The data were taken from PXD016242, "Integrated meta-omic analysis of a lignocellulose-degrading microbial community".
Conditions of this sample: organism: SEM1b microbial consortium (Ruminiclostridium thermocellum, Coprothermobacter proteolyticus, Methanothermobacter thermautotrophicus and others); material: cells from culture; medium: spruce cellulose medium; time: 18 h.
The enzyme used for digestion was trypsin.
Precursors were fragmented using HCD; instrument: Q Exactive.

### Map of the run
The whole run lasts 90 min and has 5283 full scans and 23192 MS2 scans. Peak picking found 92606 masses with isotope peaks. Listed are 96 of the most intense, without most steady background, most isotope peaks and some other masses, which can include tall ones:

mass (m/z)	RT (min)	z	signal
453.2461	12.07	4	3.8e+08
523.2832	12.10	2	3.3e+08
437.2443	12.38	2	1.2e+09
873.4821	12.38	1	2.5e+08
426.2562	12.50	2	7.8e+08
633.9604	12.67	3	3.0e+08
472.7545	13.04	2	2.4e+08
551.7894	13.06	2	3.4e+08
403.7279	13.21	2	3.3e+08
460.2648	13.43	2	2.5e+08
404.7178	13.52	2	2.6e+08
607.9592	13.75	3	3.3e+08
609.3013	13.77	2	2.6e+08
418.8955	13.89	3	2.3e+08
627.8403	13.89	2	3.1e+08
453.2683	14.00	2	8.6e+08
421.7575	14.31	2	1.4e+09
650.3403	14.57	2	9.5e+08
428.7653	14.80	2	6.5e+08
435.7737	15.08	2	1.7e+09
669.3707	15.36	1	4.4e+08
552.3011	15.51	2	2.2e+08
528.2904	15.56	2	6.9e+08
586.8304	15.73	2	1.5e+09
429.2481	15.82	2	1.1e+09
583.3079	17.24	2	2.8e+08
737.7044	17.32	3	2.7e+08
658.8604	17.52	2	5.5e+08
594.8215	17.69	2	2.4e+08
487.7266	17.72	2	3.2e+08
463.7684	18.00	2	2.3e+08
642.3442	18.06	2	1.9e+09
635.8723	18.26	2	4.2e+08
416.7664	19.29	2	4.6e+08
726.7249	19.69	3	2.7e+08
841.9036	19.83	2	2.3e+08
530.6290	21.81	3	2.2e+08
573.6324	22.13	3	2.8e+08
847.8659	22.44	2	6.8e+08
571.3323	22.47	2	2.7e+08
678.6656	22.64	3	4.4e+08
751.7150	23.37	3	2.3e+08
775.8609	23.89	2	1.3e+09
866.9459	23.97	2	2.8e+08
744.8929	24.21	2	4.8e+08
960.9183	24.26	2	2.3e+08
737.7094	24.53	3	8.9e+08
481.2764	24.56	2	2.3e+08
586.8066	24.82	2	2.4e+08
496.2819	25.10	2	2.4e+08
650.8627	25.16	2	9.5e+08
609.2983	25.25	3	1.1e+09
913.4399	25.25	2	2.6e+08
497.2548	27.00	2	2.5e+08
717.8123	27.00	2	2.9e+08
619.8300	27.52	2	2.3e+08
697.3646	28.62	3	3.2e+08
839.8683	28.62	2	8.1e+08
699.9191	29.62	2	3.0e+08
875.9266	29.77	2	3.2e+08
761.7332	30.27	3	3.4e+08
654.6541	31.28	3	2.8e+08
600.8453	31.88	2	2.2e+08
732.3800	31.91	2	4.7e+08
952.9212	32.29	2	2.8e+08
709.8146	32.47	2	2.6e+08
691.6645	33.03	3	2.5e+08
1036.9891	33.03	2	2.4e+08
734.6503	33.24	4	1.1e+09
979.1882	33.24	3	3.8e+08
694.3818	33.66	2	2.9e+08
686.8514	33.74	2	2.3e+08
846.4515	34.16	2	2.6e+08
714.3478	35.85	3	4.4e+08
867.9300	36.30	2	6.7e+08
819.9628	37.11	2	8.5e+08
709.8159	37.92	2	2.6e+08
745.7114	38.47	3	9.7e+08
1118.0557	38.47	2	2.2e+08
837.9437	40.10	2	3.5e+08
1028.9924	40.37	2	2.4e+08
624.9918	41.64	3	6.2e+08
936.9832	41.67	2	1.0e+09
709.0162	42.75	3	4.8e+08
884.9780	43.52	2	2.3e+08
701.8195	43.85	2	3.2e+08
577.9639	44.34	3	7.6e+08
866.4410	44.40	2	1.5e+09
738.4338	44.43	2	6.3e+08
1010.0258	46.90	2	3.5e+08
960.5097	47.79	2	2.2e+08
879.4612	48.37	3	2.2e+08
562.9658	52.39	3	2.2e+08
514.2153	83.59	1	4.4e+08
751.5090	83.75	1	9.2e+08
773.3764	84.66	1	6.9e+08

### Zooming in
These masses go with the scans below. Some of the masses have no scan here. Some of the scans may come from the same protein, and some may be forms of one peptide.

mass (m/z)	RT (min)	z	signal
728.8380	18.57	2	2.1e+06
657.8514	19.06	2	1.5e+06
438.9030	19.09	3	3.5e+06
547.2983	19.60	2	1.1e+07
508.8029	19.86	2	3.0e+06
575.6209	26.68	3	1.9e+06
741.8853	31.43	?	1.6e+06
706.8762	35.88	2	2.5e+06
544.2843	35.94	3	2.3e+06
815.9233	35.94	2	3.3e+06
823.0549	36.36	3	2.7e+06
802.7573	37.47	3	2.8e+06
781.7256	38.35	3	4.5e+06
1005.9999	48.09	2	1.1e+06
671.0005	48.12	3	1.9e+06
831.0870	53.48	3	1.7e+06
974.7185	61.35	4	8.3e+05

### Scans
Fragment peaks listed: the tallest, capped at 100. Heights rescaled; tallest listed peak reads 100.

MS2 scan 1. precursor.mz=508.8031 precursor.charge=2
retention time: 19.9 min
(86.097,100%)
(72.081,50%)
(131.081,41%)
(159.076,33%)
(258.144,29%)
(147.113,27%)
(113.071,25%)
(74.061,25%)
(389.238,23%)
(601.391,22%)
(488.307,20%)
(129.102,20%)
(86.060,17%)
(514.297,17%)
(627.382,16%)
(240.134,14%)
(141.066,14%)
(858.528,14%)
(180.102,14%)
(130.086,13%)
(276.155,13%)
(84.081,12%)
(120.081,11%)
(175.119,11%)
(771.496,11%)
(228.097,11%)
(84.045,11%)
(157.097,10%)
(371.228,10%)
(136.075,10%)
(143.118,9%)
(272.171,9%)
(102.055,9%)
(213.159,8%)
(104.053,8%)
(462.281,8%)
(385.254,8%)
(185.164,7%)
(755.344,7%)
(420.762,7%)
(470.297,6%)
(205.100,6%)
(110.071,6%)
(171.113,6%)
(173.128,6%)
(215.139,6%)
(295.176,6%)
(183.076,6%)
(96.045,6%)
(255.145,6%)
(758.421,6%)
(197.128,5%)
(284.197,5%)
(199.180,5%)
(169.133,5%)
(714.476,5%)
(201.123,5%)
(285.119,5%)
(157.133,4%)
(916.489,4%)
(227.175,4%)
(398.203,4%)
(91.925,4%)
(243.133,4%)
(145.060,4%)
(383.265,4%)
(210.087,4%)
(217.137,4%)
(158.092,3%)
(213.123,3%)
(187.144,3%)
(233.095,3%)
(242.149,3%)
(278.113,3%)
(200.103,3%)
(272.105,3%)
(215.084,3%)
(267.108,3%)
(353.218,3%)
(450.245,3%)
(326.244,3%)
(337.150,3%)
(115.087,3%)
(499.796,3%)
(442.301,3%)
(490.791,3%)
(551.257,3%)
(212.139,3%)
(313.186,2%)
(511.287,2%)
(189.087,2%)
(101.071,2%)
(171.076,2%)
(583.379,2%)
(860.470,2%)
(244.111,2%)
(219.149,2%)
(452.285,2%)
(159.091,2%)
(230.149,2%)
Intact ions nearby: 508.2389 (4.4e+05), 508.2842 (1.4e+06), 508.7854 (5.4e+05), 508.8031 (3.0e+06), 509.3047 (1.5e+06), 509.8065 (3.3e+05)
Peaks accounted for:
147.113 → y1
276.155 → y2
389.238 → y3
488.307 → y4
601.391 → y5
714.476 → y6
771.496 → y7
858.528 → y8
159.076 → b2
129.102 → y1-H2O
130.086 → y1-NH3
258.144 → y2-H2O
371.228 → y3-H2O
470.297 → y4-H2O
583.379 → y5-H2O
420.762 → y8-H2O²⁺
141.066 → b2-H2O
228.097 → b3-H2O
285.119 → b4-H2O
398.203 → b5-H2O
511.287 → b6-H2O
131.081 → a2
499.796 → parent-H2O²⁺
143.118 → internal-GI-CO
145.060 → internal-SG
171.076 → internal-TS-H2O
171.113 → internal-GI
185.164 → internal-LV-CO
189.087 → internal-TS
199.180 → internal-IL-CO
213.159 → internal-LV
215.139 → internal-LE-CO
227.175 → internal-IL
243.133 → internal-LE
284.197 → internal-GIL
326.244 → internal-ILV
383.265 → internal-GILV
72.081 → Imm-V
74.061 → Imm-T
84.045 → Imm-E-H2O
84.081 → Imm-K-NH3
86.097 → Imm-L/I
102.055 → Imm-E
Top candidate: GTSGILVLEK (99%)
From: Ion-translocating oxidoreductase complex subunit C (rnfC, F4LQL2, Tepidanaerobacter acetatoxydans)

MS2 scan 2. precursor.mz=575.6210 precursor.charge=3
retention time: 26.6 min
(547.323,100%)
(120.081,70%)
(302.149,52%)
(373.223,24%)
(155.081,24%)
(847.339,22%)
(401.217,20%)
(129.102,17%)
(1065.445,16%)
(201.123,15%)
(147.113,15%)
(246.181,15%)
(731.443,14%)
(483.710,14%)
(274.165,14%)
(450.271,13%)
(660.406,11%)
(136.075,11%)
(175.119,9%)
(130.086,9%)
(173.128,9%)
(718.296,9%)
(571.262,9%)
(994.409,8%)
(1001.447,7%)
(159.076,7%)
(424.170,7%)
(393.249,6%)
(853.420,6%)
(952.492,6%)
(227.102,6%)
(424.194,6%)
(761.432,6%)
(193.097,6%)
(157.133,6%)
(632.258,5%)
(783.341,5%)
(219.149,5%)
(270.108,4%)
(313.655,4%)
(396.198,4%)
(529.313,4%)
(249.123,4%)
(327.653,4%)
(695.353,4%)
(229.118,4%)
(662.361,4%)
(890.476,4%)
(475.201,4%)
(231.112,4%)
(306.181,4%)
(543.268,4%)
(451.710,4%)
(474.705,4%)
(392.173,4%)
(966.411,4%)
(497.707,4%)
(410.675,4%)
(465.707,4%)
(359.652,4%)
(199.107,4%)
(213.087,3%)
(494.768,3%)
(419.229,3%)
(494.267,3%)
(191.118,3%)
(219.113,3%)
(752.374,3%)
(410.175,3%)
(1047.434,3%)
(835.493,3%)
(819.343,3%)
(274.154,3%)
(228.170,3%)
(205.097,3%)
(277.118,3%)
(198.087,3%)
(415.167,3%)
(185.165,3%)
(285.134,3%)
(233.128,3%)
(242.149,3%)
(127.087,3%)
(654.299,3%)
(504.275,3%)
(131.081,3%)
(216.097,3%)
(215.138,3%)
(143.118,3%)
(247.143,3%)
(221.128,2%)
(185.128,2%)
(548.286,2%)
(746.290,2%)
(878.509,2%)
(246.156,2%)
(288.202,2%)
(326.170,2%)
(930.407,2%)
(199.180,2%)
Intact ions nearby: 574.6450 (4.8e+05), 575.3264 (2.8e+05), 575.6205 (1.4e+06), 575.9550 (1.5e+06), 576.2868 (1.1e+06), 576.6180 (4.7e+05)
Peaks accounted for:
147.113 → y1
246.181 → y2
393.249 → y3
450.271 → y4
547.323 → y5
274.165 → y5²⁺
660.406 → y6
731.443 → y7
878.509 → y8
159.076 → b2
424.194 → b4
571.262 → b5
718.296 → b6
359.652 → b6²⁺
847.339 → b7
424.170 → b7²⁺
994.409 → b8
497.707 → b8²⁺
1065.445 → b9
129.102 → y1-H2O
130.086 → y1-NH3
228.170 → y2-H2O
270.108 → b3-NH3
654.299 → b6-CH4SO
783.341 → b7-CH4SO
415.167 → b7-H2O²⁺
930.407 → b8-CH4SO
1001.447 → b9-CH4SO
1047.434 → b9-H2O
131.081 → a2
396.198 → a4
543.268 → a5
819.343 → a7
966.411 → a8
127.087 → internal-PG-CO
155.081 → internal-PG
157.133 → internal-AI-CO
185.128 → internal-AI
191.118 → internal-FA-CO
205.097 → internal-GF
219.113 → internal-FA
219.149 → internal-FV-CO
247.143 → internal-FV
249.123 → internal-EF-CO
277.118 → internal-EF
285.134 → internal-HF
302.149 → internal-PGF
401.217 → internal-PGFV
120.081 → Imm-F
Top candidate: TGQHFM[Oxidation]EFAIPGFVK (99%)
From: Thiamine biosynthesis enzyme (COPRO5265_0141, B5Y6W4, Coprothermobacter proteolyticus)

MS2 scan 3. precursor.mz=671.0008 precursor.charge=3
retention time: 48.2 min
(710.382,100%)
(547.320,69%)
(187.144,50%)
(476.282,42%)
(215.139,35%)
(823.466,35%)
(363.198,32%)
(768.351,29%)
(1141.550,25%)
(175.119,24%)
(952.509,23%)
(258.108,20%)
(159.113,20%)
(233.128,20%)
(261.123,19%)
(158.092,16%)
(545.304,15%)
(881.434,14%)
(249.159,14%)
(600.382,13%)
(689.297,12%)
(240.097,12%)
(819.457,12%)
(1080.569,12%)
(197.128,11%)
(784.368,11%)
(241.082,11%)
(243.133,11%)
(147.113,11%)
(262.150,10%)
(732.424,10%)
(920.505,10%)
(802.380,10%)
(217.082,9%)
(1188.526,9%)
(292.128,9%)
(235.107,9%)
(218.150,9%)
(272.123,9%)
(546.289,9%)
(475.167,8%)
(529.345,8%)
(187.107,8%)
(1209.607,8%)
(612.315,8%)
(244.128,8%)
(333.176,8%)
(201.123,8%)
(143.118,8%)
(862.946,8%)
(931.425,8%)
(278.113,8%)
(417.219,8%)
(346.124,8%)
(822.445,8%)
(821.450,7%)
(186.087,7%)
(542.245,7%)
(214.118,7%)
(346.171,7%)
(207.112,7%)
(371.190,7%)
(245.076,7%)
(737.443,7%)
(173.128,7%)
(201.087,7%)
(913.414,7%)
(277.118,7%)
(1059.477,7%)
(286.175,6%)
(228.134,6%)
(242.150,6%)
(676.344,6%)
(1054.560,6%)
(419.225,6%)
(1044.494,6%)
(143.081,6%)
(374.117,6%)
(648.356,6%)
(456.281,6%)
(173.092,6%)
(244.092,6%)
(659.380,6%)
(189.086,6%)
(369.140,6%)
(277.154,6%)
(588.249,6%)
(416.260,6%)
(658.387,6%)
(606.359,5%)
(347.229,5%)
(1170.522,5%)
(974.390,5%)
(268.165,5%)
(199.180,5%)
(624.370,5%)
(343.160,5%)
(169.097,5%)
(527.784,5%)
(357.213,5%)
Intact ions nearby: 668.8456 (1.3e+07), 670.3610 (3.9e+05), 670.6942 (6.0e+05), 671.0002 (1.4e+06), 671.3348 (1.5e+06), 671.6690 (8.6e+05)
Peaks accounted for:
175.119 → y1
262.150 → y2
363.198 → y3
476.282 → y4
547.320 → y5
710.382 → y6
823.466 → y7
952.509 → y8
1080.569 → y9
1209.607 → y10
215.139 → b2
689.297 → b6
802.380 → b7
931.425 → b8
1059.477 → b9
1188.526 → b10
158.092 → y1-NH3
346.171 → y3-NH3
197.128 → b2-H2O
542.245 → b5-H2O
784.368 → b7-H2O
913.414 → b8-H2O
1170.522 → b10-H2O
187.144 → a2
189.086 → internal-TS
207.112 → internal-YA-CO
217.082 → internal-TD
235.107 → internal-YA
240.097 → internal-EQ-H2O
243.133 → internal-EL
245.076 → internal-DE
249.159 → internal-LY-CO
258.108 → internal-EQ
268.165 → internal-ALT-H2O
277.154 → internal-LY
286.175 → internal-ALT
346.124 → internal-TDE
371.190 → internal-LEQ
374.117 → internal-DEE
475.167 → internal-TDEE
Top candidate: TLTDEELEQELYALTSR (99%)
From: Thiamine biosynthesis enzyme (COPRO5265_0141, B5Y6W4, Coprothermobacter proteolyticus)

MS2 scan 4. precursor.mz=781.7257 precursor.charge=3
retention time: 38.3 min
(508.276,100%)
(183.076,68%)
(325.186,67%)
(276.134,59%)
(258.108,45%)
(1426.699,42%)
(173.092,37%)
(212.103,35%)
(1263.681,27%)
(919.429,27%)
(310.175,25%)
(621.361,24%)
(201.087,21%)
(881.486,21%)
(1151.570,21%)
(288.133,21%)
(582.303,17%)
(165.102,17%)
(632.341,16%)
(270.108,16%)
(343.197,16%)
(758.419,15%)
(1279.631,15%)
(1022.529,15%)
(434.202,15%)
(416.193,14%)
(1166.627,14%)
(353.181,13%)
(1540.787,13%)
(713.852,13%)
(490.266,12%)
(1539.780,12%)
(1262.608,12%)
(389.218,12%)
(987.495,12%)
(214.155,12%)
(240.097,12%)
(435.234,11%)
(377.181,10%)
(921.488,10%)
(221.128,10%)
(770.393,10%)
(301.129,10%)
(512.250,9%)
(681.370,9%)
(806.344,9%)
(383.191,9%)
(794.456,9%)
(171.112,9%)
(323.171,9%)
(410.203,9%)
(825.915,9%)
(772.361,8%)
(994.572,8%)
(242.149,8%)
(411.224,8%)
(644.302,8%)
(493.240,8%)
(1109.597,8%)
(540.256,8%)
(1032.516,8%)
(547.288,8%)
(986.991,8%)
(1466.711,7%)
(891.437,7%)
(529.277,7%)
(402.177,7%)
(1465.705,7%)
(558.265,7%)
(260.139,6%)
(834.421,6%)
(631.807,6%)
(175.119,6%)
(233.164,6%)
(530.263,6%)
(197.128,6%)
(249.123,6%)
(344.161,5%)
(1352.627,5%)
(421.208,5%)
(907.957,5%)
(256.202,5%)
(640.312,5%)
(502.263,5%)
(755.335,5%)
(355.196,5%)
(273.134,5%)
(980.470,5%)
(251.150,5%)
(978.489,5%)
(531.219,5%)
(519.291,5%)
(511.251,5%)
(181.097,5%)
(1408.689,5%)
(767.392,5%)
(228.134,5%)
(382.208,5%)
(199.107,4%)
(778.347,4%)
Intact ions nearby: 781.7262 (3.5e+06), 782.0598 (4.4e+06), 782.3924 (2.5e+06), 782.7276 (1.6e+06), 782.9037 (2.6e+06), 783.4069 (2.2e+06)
Peaks accounted for:
310.175 → y2
411.224 → y3
508.276 → y4
621.361 → y5
758.419 → y6
921.488 → y7
1022.529 → y8
1151.570 → y9
1279.631 → y10
640.312 → y10²⁺
1426.699 → y11
713.852 → y11²⁺
1539.780 → y12
770.393 → y12²⁺
834.421 → y13²⁺
907.957 → y14²⁺
986.991 → y16²⁺
201.087 → b2
258.108 → b3
490.266 → y4-H2O
1262.608 → y10-NH3
631.807 → y10-NH3²⁺
1408.689 → y11-H2O
825.915 → y13-NH3²⁺
183.076 → b2-H2O
240.097 → b3-H2O
353.181 → b4-H2O
410.203 → b5-H2O
511.251 → b6-H2O
173.092 → a2
171.112 → internal-GI
181.097 → internal-PT-H2O
199.107 → internal-PT
214.155 → internal-QI-CO
221.128 → internal-TF-CO
228.134 → internal-GIG
242.149 → internal-QI
249.123 → internal-TF
251.150 → internal-HL
273.134 → internal-YH-CO
276.134 → internal-FQ
301.129 → internal-YH
377.181 → internal-TFQ
389.218 → internal-FQI
402.177 → internal-TYH
434.202 → internal-GTFQ
531.219 → internal-ETYH
987.495 → y16²⁺ isotope
1540.787 → y12 isotope
Top candidate: EAGIGTFQIFQETYHLPTYK (99%)
From: Thiamine biosynthesis enzyme (COPRO5265_0141, B5Y6W4, Coprothermobacter proteolyticus)

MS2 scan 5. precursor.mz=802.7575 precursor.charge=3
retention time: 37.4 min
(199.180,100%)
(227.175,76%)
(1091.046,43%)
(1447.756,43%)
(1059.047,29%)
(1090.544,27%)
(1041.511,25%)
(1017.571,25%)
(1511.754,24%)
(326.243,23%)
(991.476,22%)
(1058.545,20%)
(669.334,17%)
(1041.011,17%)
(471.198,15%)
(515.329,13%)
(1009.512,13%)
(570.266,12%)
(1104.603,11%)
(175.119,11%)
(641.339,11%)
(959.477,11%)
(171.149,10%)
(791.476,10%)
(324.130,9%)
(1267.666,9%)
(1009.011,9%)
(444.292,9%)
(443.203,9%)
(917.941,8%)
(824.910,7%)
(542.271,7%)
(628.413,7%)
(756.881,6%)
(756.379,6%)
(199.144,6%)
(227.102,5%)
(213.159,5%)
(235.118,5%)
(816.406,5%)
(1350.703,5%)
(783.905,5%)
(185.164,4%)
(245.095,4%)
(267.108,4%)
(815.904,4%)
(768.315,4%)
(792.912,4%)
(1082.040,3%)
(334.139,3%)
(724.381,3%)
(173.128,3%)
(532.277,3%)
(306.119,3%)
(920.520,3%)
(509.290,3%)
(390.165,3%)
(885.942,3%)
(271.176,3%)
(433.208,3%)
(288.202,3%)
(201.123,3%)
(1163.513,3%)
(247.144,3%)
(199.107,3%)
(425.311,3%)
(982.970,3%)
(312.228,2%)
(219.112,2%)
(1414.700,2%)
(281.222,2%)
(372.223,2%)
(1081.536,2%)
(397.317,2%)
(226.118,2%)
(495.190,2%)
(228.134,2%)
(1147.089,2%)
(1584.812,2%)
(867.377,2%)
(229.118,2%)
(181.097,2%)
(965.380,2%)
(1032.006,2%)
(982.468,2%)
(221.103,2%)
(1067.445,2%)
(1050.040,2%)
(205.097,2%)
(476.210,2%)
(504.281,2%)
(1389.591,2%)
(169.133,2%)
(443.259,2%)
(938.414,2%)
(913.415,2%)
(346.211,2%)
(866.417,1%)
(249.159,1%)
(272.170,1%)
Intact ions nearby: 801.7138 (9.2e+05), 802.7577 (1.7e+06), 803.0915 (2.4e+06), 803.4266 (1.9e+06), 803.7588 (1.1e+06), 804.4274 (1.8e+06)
Peaks accounted for:
175.119 → y1
288.202 → y2
444.292 → y4
515.329 → y5
628.413 → y6
791.476 → y7
920.520 → y8
1017.571 → y9
509.290 → y9²⁺
1104.603 → y10
1267.666 → y11
1414.700 → y12
1511.754 → y13
756.379 → y13²⁺
824.910 → y14²⁺
917.941 → y16²⁺
991.476 → y17²⁺
1041.011 → y18²⁺
1090.544 → y19²⁺
1147.089 → y20²⁺
227.175 → b2
326.243 → b3
425.311 → b4
271.176 → y2-NH3
1350.703 → y12-CH4SO
1447.756 → y13-CH4SO
724.381 → y13-CH4SO²⁺
1584.812 → y14-CH4SO
792.912 → y14-CH4SO²⁺
815.904 → y14-H2O²⁺
885.942 → y16-CH4SO²⁺
959.477 → y17-CH4SO²⁺
982.468 → y17-H2O²⁺
982.970 → y17-NH3²⁺
1009.011 → y18-CH4SO²⁺
1032.006 → y18-H2O²⁺
1058.545 → y19-CH4SO²⁺
1081.536 → y19-H2O²⁺
1082.040 → y19-NH3²⁺
199.180 → a2
397.317 → a4
171.149 → internal-VV-CO
185.164 → internal-IV-CO
199.107 → internal-PE-CO
199.144 → internal-VV
205.097 → internal-FG
213.159 → internal-IV
227.102 → internal-PE
228.134 → internal-AGV
235.118 → internal-HP
245.095 → internal-PM[Oxidation]
247.144 → internal-VF
267.108 → internal-EH
306.119 → internal-GEH-H2O
312.228 → internal-IVV
324.130 → internal-GEH
334.139 → internal-FGE
346.211 → internal-VVF
390.165 → internal-PEY
433.208 → internal-VFGE
471.198 → internal-FGEH
495.190 → internal-PM[Oxidation]YS
756.881 → y13²⁺ isotope
816.406 → y14-H2O²⁺ isotope
1009.512 → y18-CH4SO²⁺ isotope
1041.511 → y18²⁺ isotope
1059.047 → y19-CH4SO²⁺ isotope
1091.046 → y19²⁺ isotope
Top candidate: LIVVFGEHPM[Oxidation]YSPEYIAGVIR (99%)
From: Thiamine biosynthesis enzyme (COPRO5265_0141, B5Y6W4, Coprothermobacter proteolyticus)

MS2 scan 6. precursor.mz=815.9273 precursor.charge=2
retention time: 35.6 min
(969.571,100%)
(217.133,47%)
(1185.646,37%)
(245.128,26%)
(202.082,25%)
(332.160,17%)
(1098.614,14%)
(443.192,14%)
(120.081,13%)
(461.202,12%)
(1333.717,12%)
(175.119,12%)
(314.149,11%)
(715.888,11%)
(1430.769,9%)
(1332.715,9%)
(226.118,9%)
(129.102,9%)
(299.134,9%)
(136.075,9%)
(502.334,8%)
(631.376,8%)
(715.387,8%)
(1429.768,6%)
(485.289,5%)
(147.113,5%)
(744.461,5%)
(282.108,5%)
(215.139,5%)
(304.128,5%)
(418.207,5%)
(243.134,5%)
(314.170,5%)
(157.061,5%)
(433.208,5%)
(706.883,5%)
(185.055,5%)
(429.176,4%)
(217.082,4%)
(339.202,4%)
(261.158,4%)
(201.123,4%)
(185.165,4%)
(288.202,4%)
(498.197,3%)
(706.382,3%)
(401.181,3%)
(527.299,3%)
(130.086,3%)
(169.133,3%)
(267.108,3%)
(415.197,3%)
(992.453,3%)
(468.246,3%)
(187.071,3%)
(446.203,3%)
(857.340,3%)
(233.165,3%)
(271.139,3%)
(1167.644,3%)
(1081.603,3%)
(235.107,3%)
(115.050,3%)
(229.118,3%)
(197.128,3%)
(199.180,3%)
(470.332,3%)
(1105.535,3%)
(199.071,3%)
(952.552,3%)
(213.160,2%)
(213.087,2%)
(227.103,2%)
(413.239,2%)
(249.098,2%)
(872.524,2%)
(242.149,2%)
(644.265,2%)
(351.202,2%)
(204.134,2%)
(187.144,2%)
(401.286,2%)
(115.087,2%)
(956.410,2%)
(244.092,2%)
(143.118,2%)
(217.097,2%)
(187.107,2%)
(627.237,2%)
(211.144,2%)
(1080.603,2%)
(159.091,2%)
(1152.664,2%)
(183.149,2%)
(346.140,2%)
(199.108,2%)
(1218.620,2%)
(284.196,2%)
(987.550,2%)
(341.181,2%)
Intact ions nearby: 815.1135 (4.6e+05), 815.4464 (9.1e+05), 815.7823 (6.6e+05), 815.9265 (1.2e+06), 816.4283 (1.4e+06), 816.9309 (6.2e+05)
Peaks accounted for:
175.119 → y1
288.202 → y2
401.286 → y3
502.334 → y4
631.376 → y5
744.461 → y6
872.524 → y7
969.571 → y8
485.289 → y8²⁺
1098.614 → y9
1185.646 → y10
1332.715 → y11
1429.768 → y12
715.387 → y12²⁺
202.082 → b2
299.134 → b3
446.203 → b4
952.552 → y8-NH3
1080.603 → y9-H2O
1167.644 → y10-H2O
706.382 → y12-H2O²⁺
185.055 → b2-NH3
282.108 → b3-NH3
429.176 → b4-NH3
644.265 → b6-H2O
271.139 → a3
418.207 → a4
187.144 → internal-TL-CO
197.128 → internal-TL-H2O
199.071 → internal-SE-H2O
199.108 → internal-EP-CO
215.139 → internal-TL
217.082 → internal-SE
217.097 → internal-FS-H2O
217.133 → internal-PF-CO
226.118 → internal-PQ
227.103 → internal-EP
235.107 → internal-FS
242.149 → internal-QI
243.134 → internal-IE
245.128 → internal-PF
314.149 → internal-PFS-H2O
332.160 → internal-PFS
339.202 → internal-PQI
461.202 → internal-PFSE
468.246 → internal-EPQI
120.081 → Imm-F
706.883 → y12-H2O²⁺ isotope
715.888 → y12²⁺ isotope
1333.717 → y11 isotope
1430.769 → y12 isotope
Top candidate: SNPFSEPQIETLLR (99%)
From: Metal dependent phosphohydrolase (Cthe_1285, A3DEY8, Acetivibrio thermocellus)

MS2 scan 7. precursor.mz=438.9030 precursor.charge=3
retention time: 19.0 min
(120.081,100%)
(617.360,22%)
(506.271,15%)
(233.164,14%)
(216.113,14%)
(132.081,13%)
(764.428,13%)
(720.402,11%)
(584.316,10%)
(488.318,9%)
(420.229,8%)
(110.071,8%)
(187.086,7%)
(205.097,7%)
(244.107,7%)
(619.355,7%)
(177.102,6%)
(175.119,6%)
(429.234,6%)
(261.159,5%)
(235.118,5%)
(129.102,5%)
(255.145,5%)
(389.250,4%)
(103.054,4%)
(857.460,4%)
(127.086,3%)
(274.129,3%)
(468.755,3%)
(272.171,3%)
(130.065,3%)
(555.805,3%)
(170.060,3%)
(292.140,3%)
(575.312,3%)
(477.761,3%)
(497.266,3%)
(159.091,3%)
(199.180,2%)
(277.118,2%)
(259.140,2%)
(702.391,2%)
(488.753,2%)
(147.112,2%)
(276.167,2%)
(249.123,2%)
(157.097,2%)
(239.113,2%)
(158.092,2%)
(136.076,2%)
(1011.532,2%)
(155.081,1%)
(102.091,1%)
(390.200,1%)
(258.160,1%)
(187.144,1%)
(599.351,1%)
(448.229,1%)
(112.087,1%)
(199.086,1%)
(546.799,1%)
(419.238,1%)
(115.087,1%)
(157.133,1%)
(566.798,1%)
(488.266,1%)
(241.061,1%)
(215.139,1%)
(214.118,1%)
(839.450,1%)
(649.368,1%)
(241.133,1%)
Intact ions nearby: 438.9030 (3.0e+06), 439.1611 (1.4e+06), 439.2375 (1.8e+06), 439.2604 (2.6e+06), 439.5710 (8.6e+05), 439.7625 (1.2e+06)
Peaks accounted for:
175.119 → y1
272.171 → y2
419.238 → y3
506.271 → y4
619.355 → y5
720.402 → y6
857.460 → y7
429.234 → y7²⁺
477.761 → y8²⁺
1011.532 → y9
555.805 → y10²⁺
584.316 → y11²⁺
205.097 → b2
158.092 → y1-NH3
255.145 → y2-NH3
488.266 → y4-H2O
702.391 → y6-H2O
839.450 → y7-H2O
420.229 → y7-H2O²⁺
468.755 → y8-H2O²⁺
497.266 → y9-H2O²⁺
546.799 → y10-H2O²⁺
575.312 → y11-H2O²⁺
187.086 → b2-H2O
177.102 → a2
276.167 → a3
127.086 → internal-GP-CO
129.102 → internal-GV-CO
155.081 → internal-GP
157.097 → internal-GV
187.144 → internal-TI-CO
214.118 → internal-GVG
215.139 → internal-TI
235.118 → internal-PH
239.113 → internal-HT
292.140 → internal-GPH
110.071 → Imm-H
112.087 → Imm-R-NH3
120.081 → Imm-F
Top candidate: FGVGPHTISFPR (99%)
From: Thiamine biosynthesis enzyme (COPRO5265_0141, B5Y6W4, Coprothermobacter proteolyticus)

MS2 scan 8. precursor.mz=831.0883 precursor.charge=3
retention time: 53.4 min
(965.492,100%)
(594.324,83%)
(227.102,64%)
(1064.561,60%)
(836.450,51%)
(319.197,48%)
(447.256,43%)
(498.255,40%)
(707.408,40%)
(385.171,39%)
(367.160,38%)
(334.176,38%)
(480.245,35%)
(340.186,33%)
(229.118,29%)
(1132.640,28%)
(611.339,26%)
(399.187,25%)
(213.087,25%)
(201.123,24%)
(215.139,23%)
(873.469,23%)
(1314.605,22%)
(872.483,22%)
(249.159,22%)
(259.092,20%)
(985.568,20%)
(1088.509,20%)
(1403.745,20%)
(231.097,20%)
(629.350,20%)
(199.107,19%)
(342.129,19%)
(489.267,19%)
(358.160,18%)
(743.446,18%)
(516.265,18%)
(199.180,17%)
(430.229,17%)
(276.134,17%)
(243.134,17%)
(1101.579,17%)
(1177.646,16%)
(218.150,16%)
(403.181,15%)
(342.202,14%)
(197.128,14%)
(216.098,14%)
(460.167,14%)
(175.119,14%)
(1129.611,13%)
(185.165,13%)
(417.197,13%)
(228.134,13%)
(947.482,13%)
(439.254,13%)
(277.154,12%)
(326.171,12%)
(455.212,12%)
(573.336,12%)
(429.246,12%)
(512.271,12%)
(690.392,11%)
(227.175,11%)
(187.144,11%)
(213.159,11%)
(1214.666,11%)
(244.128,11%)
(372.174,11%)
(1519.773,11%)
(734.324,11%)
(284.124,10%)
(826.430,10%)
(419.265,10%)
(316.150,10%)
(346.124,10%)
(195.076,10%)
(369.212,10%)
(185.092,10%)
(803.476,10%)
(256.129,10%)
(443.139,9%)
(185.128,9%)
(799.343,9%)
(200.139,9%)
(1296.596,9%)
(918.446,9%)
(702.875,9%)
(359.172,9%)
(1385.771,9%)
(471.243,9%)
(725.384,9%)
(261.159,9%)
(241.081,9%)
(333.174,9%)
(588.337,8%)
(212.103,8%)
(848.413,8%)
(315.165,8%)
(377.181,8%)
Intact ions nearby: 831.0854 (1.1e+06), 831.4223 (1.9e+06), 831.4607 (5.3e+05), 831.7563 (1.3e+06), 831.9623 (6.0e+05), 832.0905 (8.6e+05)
Peaks accounted for:
218.150 → y2
319.197 → y3
447.256 → y4
594.324 → y5
707.408 → y6
836.450 → y7
965.492 → y8
1064.561 → y9
1177.646 → y10
1403.745 → y12
231.097 → b2
403.181 → b4
516.265 → b5
629.350 → b6
1088.509 → b10
1314.605 → b12
200.139 → y2-H2O
201.123 → y2-NH3
429.246 → y4-H2O
430.229 → y4-NH3
947.482 → y8-H2O
213.087 → b2-H2O
284.124 → b3-H2O
385.171 → b4-H2O
498.255 → b5-H2O
611.339 → b6-H2O
725.384 → b7-H2O
826.430 → b8-H2O
1296.596 → b12-H2O
185.165 → internal-LV-CO
187.144 → internal-TL-CO
197.128 → internal-TL-H2O
199.107 → internal-PE-CO
199.180 → internal-LL-CO
213.159 → internal-LV
215.139 → internal-TL
216.098 → internal-NT
227.102 → internal-PE
227.175 → internal-LL
228.134 → internal-LN
229.118 → internal-VE
241.081 → internal-EE-H2O
243.134 → internal-EL
259.092 → internal-EE
261.159 → internal-IF
276.134 → internal-FQ
340.186 → internal-PEL
342.129 → internal-EDP
342.202 → internal-ELV
346.124 → internal-TED
358.160 → internal-VEE
359.172 → internal-FQT-H2O
372.174 → internal-EEI
377.181 → internal-FQT
439.254 → internal-PELV
455.212 → internal-DPEL
460.167 → internal-NTED
471.243 → internal-ELVE
Top candidate: ETATLLNTEDPELVEEIFQTAK (99%)
From: Thiamine biosynthesis enzyme (COPRO5265_0141, B5Y6W4, Coprothermobacter proteolyticus)

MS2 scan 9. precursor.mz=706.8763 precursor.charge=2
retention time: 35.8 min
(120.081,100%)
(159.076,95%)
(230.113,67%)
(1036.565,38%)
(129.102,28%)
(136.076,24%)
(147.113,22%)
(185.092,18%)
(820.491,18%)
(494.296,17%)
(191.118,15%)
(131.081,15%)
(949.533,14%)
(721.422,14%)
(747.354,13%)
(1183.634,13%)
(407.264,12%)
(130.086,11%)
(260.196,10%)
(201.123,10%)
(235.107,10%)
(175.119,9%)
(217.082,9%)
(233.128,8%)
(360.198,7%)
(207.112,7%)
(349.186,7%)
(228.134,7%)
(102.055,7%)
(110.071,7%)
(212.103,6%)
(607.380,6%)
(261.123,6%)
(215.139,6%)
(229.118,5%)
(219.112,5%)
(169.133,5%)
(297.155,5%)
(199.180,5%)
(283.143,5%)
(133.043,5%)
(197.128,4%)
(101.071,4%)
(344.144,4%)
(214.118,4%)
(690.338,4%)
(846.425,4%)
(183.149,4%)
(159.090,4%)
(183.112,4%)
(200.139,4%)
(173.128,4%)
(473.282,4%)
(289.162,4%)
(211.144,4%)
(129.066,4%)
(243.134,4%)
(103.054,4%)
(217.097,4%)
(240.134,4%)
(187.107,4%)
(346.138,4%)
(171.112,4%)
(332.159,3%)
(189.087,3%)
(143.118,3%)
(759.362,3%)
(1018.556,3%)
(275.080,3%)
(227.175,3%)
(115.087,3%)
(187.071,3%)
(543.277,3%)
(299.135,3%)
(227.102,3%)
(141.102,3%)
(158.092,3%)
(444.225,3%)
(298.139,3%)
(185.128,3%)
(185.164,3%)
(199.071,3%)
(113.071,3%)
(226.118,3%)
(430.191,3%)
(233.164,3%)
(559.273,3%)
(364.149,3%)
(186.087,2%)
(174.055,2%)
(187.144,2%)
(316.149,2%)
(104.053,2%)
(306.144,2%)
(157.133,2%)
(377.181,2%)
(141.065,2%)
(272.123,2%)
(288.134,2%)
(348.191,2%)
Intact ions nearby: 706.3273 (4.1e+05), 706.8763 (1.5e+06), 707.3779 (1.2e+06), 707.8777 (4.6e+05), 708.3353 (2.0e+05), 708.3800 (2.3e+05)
Peaks accounted for:
147.113 → y1
260.196 → y2
407.264 → y3
494.296 → y4
607.380 → y5
721.422 → y6
820.491 → y7
949.533 → y8
1036.565 → y9
1183.634 → y10
159.076 → b2
230.113 → b3
377.181 → b4
129.102 → y1-H2O
130.086 → y1-NH3
1018.556 → y9-H2O
141.065 → b2-H2O
212.103 → b3-H2O
131.081 → a2
349.186 → a4
101.071 → internal-GA-CO
129.066 → internal-GA
173.128 → internal-LS-CO
183.112 → internal-LS-H2O
189.087 → internal-SE-CO
191.118 → internal-AF-CO
199.071 → internal-SE-H2O
200.139 → internal-NL-CO
201.123 → internal-LS
207.112 → internal-FS-CO
214.118 → internal-VN
217.082 → internal-SE
217.097 → internal-FS-H2O
219.112 → internal-AF
228.134 → internal-NL
229.118 → internal-EV
235.107 → internal-FS
288.134 → internal-AFS-H2O
298.139 → internal-SEV-H2O
306.144 → internal-AFS
316.149 → internal-SEV
346.138 → internal-FSE-H2O
348.191 → internal-LSF
364.149 → internal-FSE
430.191 → internal-SEVN
102.055 → Imm-E
120.081 → Imm-F
Top candidate: TGAFSEVNLSFLK (99%)
From: Metal dependent phosphohydrolase (Cthe_1285, A3DEY8, Acetivibrio thermocellus)

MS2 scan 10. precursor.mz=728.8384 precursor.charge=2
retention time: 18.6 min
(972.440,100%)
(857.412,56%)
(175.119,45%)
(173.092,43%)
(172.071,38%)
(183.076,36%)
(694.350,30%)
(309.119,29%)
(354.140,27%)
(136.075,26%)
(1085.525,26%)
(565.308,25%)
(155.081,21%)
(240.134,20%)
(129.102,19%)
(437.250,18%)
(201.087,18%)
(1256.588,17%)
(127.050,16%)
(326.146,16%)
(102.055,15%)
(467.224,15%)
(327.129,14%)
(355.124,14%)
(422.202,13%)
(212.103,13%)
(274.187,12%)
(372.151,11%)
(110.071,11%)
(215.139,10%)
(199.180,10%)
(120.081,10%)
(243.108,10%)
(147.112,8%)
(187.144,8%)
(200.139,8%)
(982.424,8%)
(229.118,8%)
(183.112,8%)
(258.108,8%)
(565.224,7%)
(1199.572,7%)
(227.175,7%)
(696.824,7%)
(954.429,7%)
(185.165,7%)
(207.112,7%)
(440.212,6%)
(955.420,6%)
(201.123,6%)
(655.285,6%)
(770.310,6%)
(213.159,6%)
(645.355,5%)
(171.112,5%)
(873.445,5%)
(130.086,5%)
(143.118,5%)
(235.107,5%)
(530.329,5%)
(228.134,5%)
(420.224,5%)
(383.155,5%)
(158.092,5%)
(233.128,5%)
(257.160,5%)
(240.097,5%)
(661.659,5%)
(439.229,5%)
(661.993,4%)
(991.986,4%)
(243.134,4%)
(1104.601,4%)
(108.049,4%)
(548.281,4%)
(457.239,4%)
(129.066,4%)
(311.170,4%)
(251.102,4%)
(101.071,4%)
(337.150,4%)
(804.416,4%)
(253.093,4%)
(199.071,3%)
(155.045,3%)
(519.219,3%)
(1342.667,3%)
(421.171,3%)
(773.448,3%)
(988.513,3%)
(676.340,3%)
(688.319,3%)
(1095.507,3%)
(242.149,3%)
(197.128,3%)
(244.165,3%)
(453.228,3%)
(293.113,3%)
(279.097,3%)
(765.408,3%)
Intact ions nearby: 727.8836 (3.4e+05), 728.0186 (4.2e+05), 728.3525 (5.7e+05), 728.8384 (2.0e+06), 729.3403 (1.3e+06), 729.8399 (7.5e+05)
Peaks accounted for:
175.119 → y1
274.187 → y2
437.250 → y3
565.308 → y4
694.350 → y5
857.412 → y6
972.440 → y7
1085.525 → y8
1199.572 → y9
1256.588 → y10
201.087 → b2
258.108 → b3
372.151 → b4
158.092 → y1-NH3
257.160 → y2-NH3
420.224 → y3-NH3
548.281 → y4-NH3
676.340 → y5-H2O
954.429 → y7-H2O
955.420 → y7-NH3
183.076 → b2-H2O
240.097 → b3-H2O
354.140 → b4-H2O
355.124 → b4-NH3
467.224 → b5-H2O
102.055 → a1
173.092 → a2
129.066 → internal-AG
172.071 → internal-GN
200.139 → internal-NI-CO
201.123 → internal-ID-CO
228.134 → internal-NI
229.118 → internal-ID
243.108 → internal-AGN
251.102 → internal-DY-CO
279.097 → internal-DY
293.113 → internal-YE
421.171 → internal-YEQ
101.071 → Imm-Q
136.075 → Imm-Y
Top candidate: EAGNIDYEQYVR (99%)
From: Metal dependent phosphohydrolase (Cthe_1285, A3DEY8, Acetivibrio thermocellus)

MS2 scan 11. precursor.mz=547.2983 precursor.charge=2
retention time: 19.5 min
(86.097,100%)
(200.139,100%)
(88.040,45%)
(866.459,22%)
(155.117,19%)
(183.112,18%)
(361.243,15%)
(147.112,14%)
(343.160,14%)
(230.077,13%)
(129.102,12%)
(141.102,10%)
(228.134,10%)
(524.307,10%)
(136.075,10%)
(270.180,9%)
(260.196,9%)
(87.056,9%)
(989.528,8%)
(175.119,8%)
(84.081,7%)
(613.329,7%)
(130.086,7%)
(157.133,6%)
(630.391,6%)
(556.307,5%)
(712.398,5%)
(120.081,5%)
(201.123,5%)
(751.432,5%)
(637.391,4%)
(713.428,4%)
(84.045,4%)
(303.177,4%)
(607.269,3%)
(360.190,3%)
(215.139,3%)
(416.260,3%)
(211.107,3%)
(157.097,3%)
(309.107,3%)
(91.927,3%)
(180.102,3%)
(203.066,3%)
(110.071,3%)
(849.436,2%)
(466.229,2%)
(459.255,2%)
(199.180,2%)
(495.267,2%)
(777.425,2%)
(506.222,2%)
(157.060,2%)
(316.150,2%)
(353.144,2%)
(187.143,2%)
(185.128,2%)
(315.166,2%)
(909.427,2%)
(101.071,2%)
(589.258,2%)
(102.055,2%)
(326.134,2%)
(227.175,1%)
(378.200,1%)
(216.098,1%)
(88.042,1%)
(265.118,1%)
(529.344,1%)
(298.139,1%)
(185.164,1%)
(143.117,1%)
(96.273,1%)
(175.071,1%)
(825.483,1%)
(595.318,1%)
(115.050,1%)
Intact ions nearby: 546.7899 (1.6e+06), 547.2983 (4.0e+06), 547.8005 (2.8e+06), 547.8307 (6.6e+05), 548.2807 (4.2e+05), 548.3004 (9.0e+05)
Peaks accounted for:
147.112 → y1
260.196 → y2
361.243 → y3
751.432 → y6
866.459 → y7
228.134 → b2
343.160 → b3
129.102 → y1-H2O
130.086 → y1-NH3
849.436 → y7-NH3
211.107 → b2-NH3
326.134 → b3-NH3
87.056 → a1
200.139 → a2
315.166 → a3
187.143 → internal-TL-CO
215.139 → internal-TL
216.098 → internal-NT
506.222 → internal-DLYN
84.081 → Imm-K-NH3
86.097 → Imm-L/I
88.040 → Imm-D
136.075 → Imm-Y
Top candidate: NLDLYNTLK (95%)
From: diadenylate cyclase (SAMN05660923_02600, A0A1H3D419, Tepidimicrobium xylanilyticum)
Likely also present: GVLLVGPPGTGK [z=2] - b2 157.097, b3 270.180, y5 459.255, y6 556.307, y7 613.329, y8 712.398, y9 825.483

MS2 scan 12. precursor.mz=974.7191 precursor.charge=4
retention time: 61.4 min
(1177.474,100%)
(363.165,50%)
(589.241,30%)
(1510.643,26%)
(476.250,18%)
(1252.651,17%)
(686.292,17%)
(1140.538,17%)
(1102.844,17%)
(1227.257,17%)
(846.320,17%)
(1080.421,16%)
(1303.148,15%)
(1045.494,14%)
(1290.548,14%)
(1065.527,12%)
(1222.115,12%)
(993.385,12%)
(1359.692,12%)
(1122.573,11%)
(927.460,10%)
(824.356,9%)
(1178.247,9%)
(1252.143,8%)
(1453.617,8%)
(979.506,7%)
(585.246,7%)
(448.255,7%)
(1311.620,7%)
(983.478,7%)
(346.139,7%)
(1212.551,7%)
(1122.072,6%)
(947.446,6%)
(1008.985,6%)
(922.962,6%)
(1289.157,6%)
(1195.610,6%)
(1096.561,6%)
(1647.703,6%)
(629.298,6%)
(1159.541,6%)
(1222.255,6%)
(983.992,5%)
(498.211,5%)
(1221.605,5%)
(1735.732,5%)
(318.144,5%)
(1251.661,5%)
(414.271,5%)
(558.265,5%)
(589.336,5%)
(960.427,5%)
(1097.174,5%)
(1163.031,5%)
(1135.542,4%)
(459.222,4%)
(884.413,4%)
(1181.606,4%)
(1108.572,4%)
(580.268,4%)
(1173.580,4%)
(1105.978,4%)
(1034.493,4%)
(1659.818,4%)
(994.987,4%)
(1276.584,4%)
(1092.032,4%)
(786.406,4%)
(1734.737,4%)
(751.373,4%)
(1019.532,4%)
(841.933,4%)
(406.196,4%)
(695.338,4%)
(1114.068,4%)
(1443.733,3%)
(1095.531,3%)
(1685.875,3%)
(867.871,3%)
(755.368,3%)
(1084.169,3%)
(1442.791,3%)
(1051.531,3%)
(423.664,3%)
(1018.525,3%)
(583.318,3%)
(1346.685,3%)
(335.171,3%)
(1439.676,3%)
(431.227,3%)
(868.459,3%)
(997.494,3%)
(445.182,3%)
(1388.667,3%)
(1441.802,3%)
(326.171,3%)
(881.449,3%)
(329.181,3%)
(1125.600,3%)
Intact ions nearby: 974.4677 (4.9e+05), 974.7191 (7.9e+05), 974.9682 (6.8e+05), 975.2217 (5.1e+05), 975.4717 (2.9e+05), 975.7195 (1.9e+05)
Peaks accounted for:
498.211 → y3
585.246 → y4
686.292 → y5
846.320 → y6
423.664 → y6²⁺
993.385 → y7
1080.421 → y8
1177.474 → y9
589.241 → y9²⁺
1290.548 → y10
1453.617 → y11
1510.643 → y12
1647.703 → y13
824.356 → y13²⁺
1734.737 → y14
867.871 → y14²⁺
1105.978 → y18²⁺
1276.584 → y21²⁺
1045.494 → y26³⁺
1102.844 → y28³⁺
1140.538 → y29³⁺
1227.257 → y31³⁺
363.165 → b3
476.250 → b4
589.336 → b5
1018.525 → b9
786.406 → b14²⁺
1303.148 → b23²⁺
1359.692 → b24²⁺
346.139 → b3-NH3
459.222 → b4-NH3
335.171 → a3
448.255 → a4
326.171 → internal-PLD
406.196 → internal-IYE
431.227 → internal-GYIP
445.182 → internal-SHGY
1019.532 → b9 isotope
1735.732 → y14 isotope
Top candidate: SQFLLGDTRPLDEVIYELASHGYIPSFC[Carbamidomethyl]TSC[Carbamidomethyl]YR isolated at M+1 (99%)
From: Thiamine biosynthesis enzyme (COPRO5265_0141, B5Y6W4, Coprothermobacter proteolyticus)

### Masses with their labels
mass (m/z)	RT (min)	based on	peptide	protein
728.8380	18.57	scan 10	EAGNIDYEQYVR	Metal dependent phosphohydrolase (A3DEY8)
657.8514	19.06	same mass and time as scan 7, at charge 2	FGVGPHTISFPR	Thiamine biosynthesis enzyme (B5Y6W4)
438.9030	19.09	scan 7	FGVGPHTISFPR	Thiamine biosynthesis enzyme (B5Y6W4)
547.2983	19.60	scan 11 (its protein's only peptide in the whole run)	NLDLYNTLK	diadenylate cyclase (A0A1H3D419) (rests on one peptide)
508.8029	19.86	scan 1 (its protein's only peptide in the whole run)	GTSGILVLEK	rnfC (rests on one peptide)
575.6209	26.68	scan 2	TGQHFM[Oxidation]EFAIPGFVK	Thiamine biosynthesis enzyme (B5Y6W4)
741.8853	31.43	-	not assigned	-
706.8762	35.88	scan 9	TGAFSEVNLSFLK	Metal dependent phosphohydrolase (A3DEY8)
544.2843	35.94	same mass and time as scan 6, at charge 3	SNPFSEPQIETLLR	Metal dependent phosphohydrolase (A3DEY8)
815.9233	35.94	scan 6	SNPFSEPQIETLLR	Metal dependent phosphohydrolase (A3DEY8)
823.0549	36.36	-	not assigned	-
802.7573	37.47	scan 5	LIVVFGEHPM[Oxidation]YSPEYIAGVIR	Thiamine biosynthesis enzyme (B5Y6W4)
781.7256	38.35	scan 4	EAGIGTFQIFQETYHLPTYK	Thiamine biosynthesis enzyme (B5Y6W4)
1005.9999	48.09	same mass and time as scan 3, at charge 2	TLTDEELEQELYALTSR	Thiamine biosynthesis enzyme (B5Y6W4)
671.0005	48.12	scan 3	TLTDEELEQELYALTSR	Thiamine biosynthesis enzyme (B5Y6W4)
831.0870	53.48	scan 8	ETATLLNTEDPELVEEIFQTAK	Thiamine biosynthesis enzyme (B5Y6W4)
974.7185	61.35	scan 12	SQFLLGDTRPLDEVIYELASHGYIPSFC[Carbamidomethyl]TSC[Carbamidomethyl]YR isolated at M+1	Thiamine biosynthesis enzyme (B5Y6W4)

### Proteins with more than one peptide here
- Scans 2, 3, 4, 5, 7, 8 and 12: 7 peptides of Thiamine biosynthesis enzyme (COPRO5265_0141, B5Y6W4, Coprothermobacter proteolyticus). These scans cover residues 57-78, 121-137, 142-162, 194-213, 271-282, 364-396 and 400-414 of its 476 residues.
- Scans 6, 9 and 10: 3 peptides of Metal dependent phosphohydrolase (Cthe_1285, A3DEY8, Acetivibrio thermocellus). These scans cover residues 139-150, 155-168 and 196-208 of its 465 residues.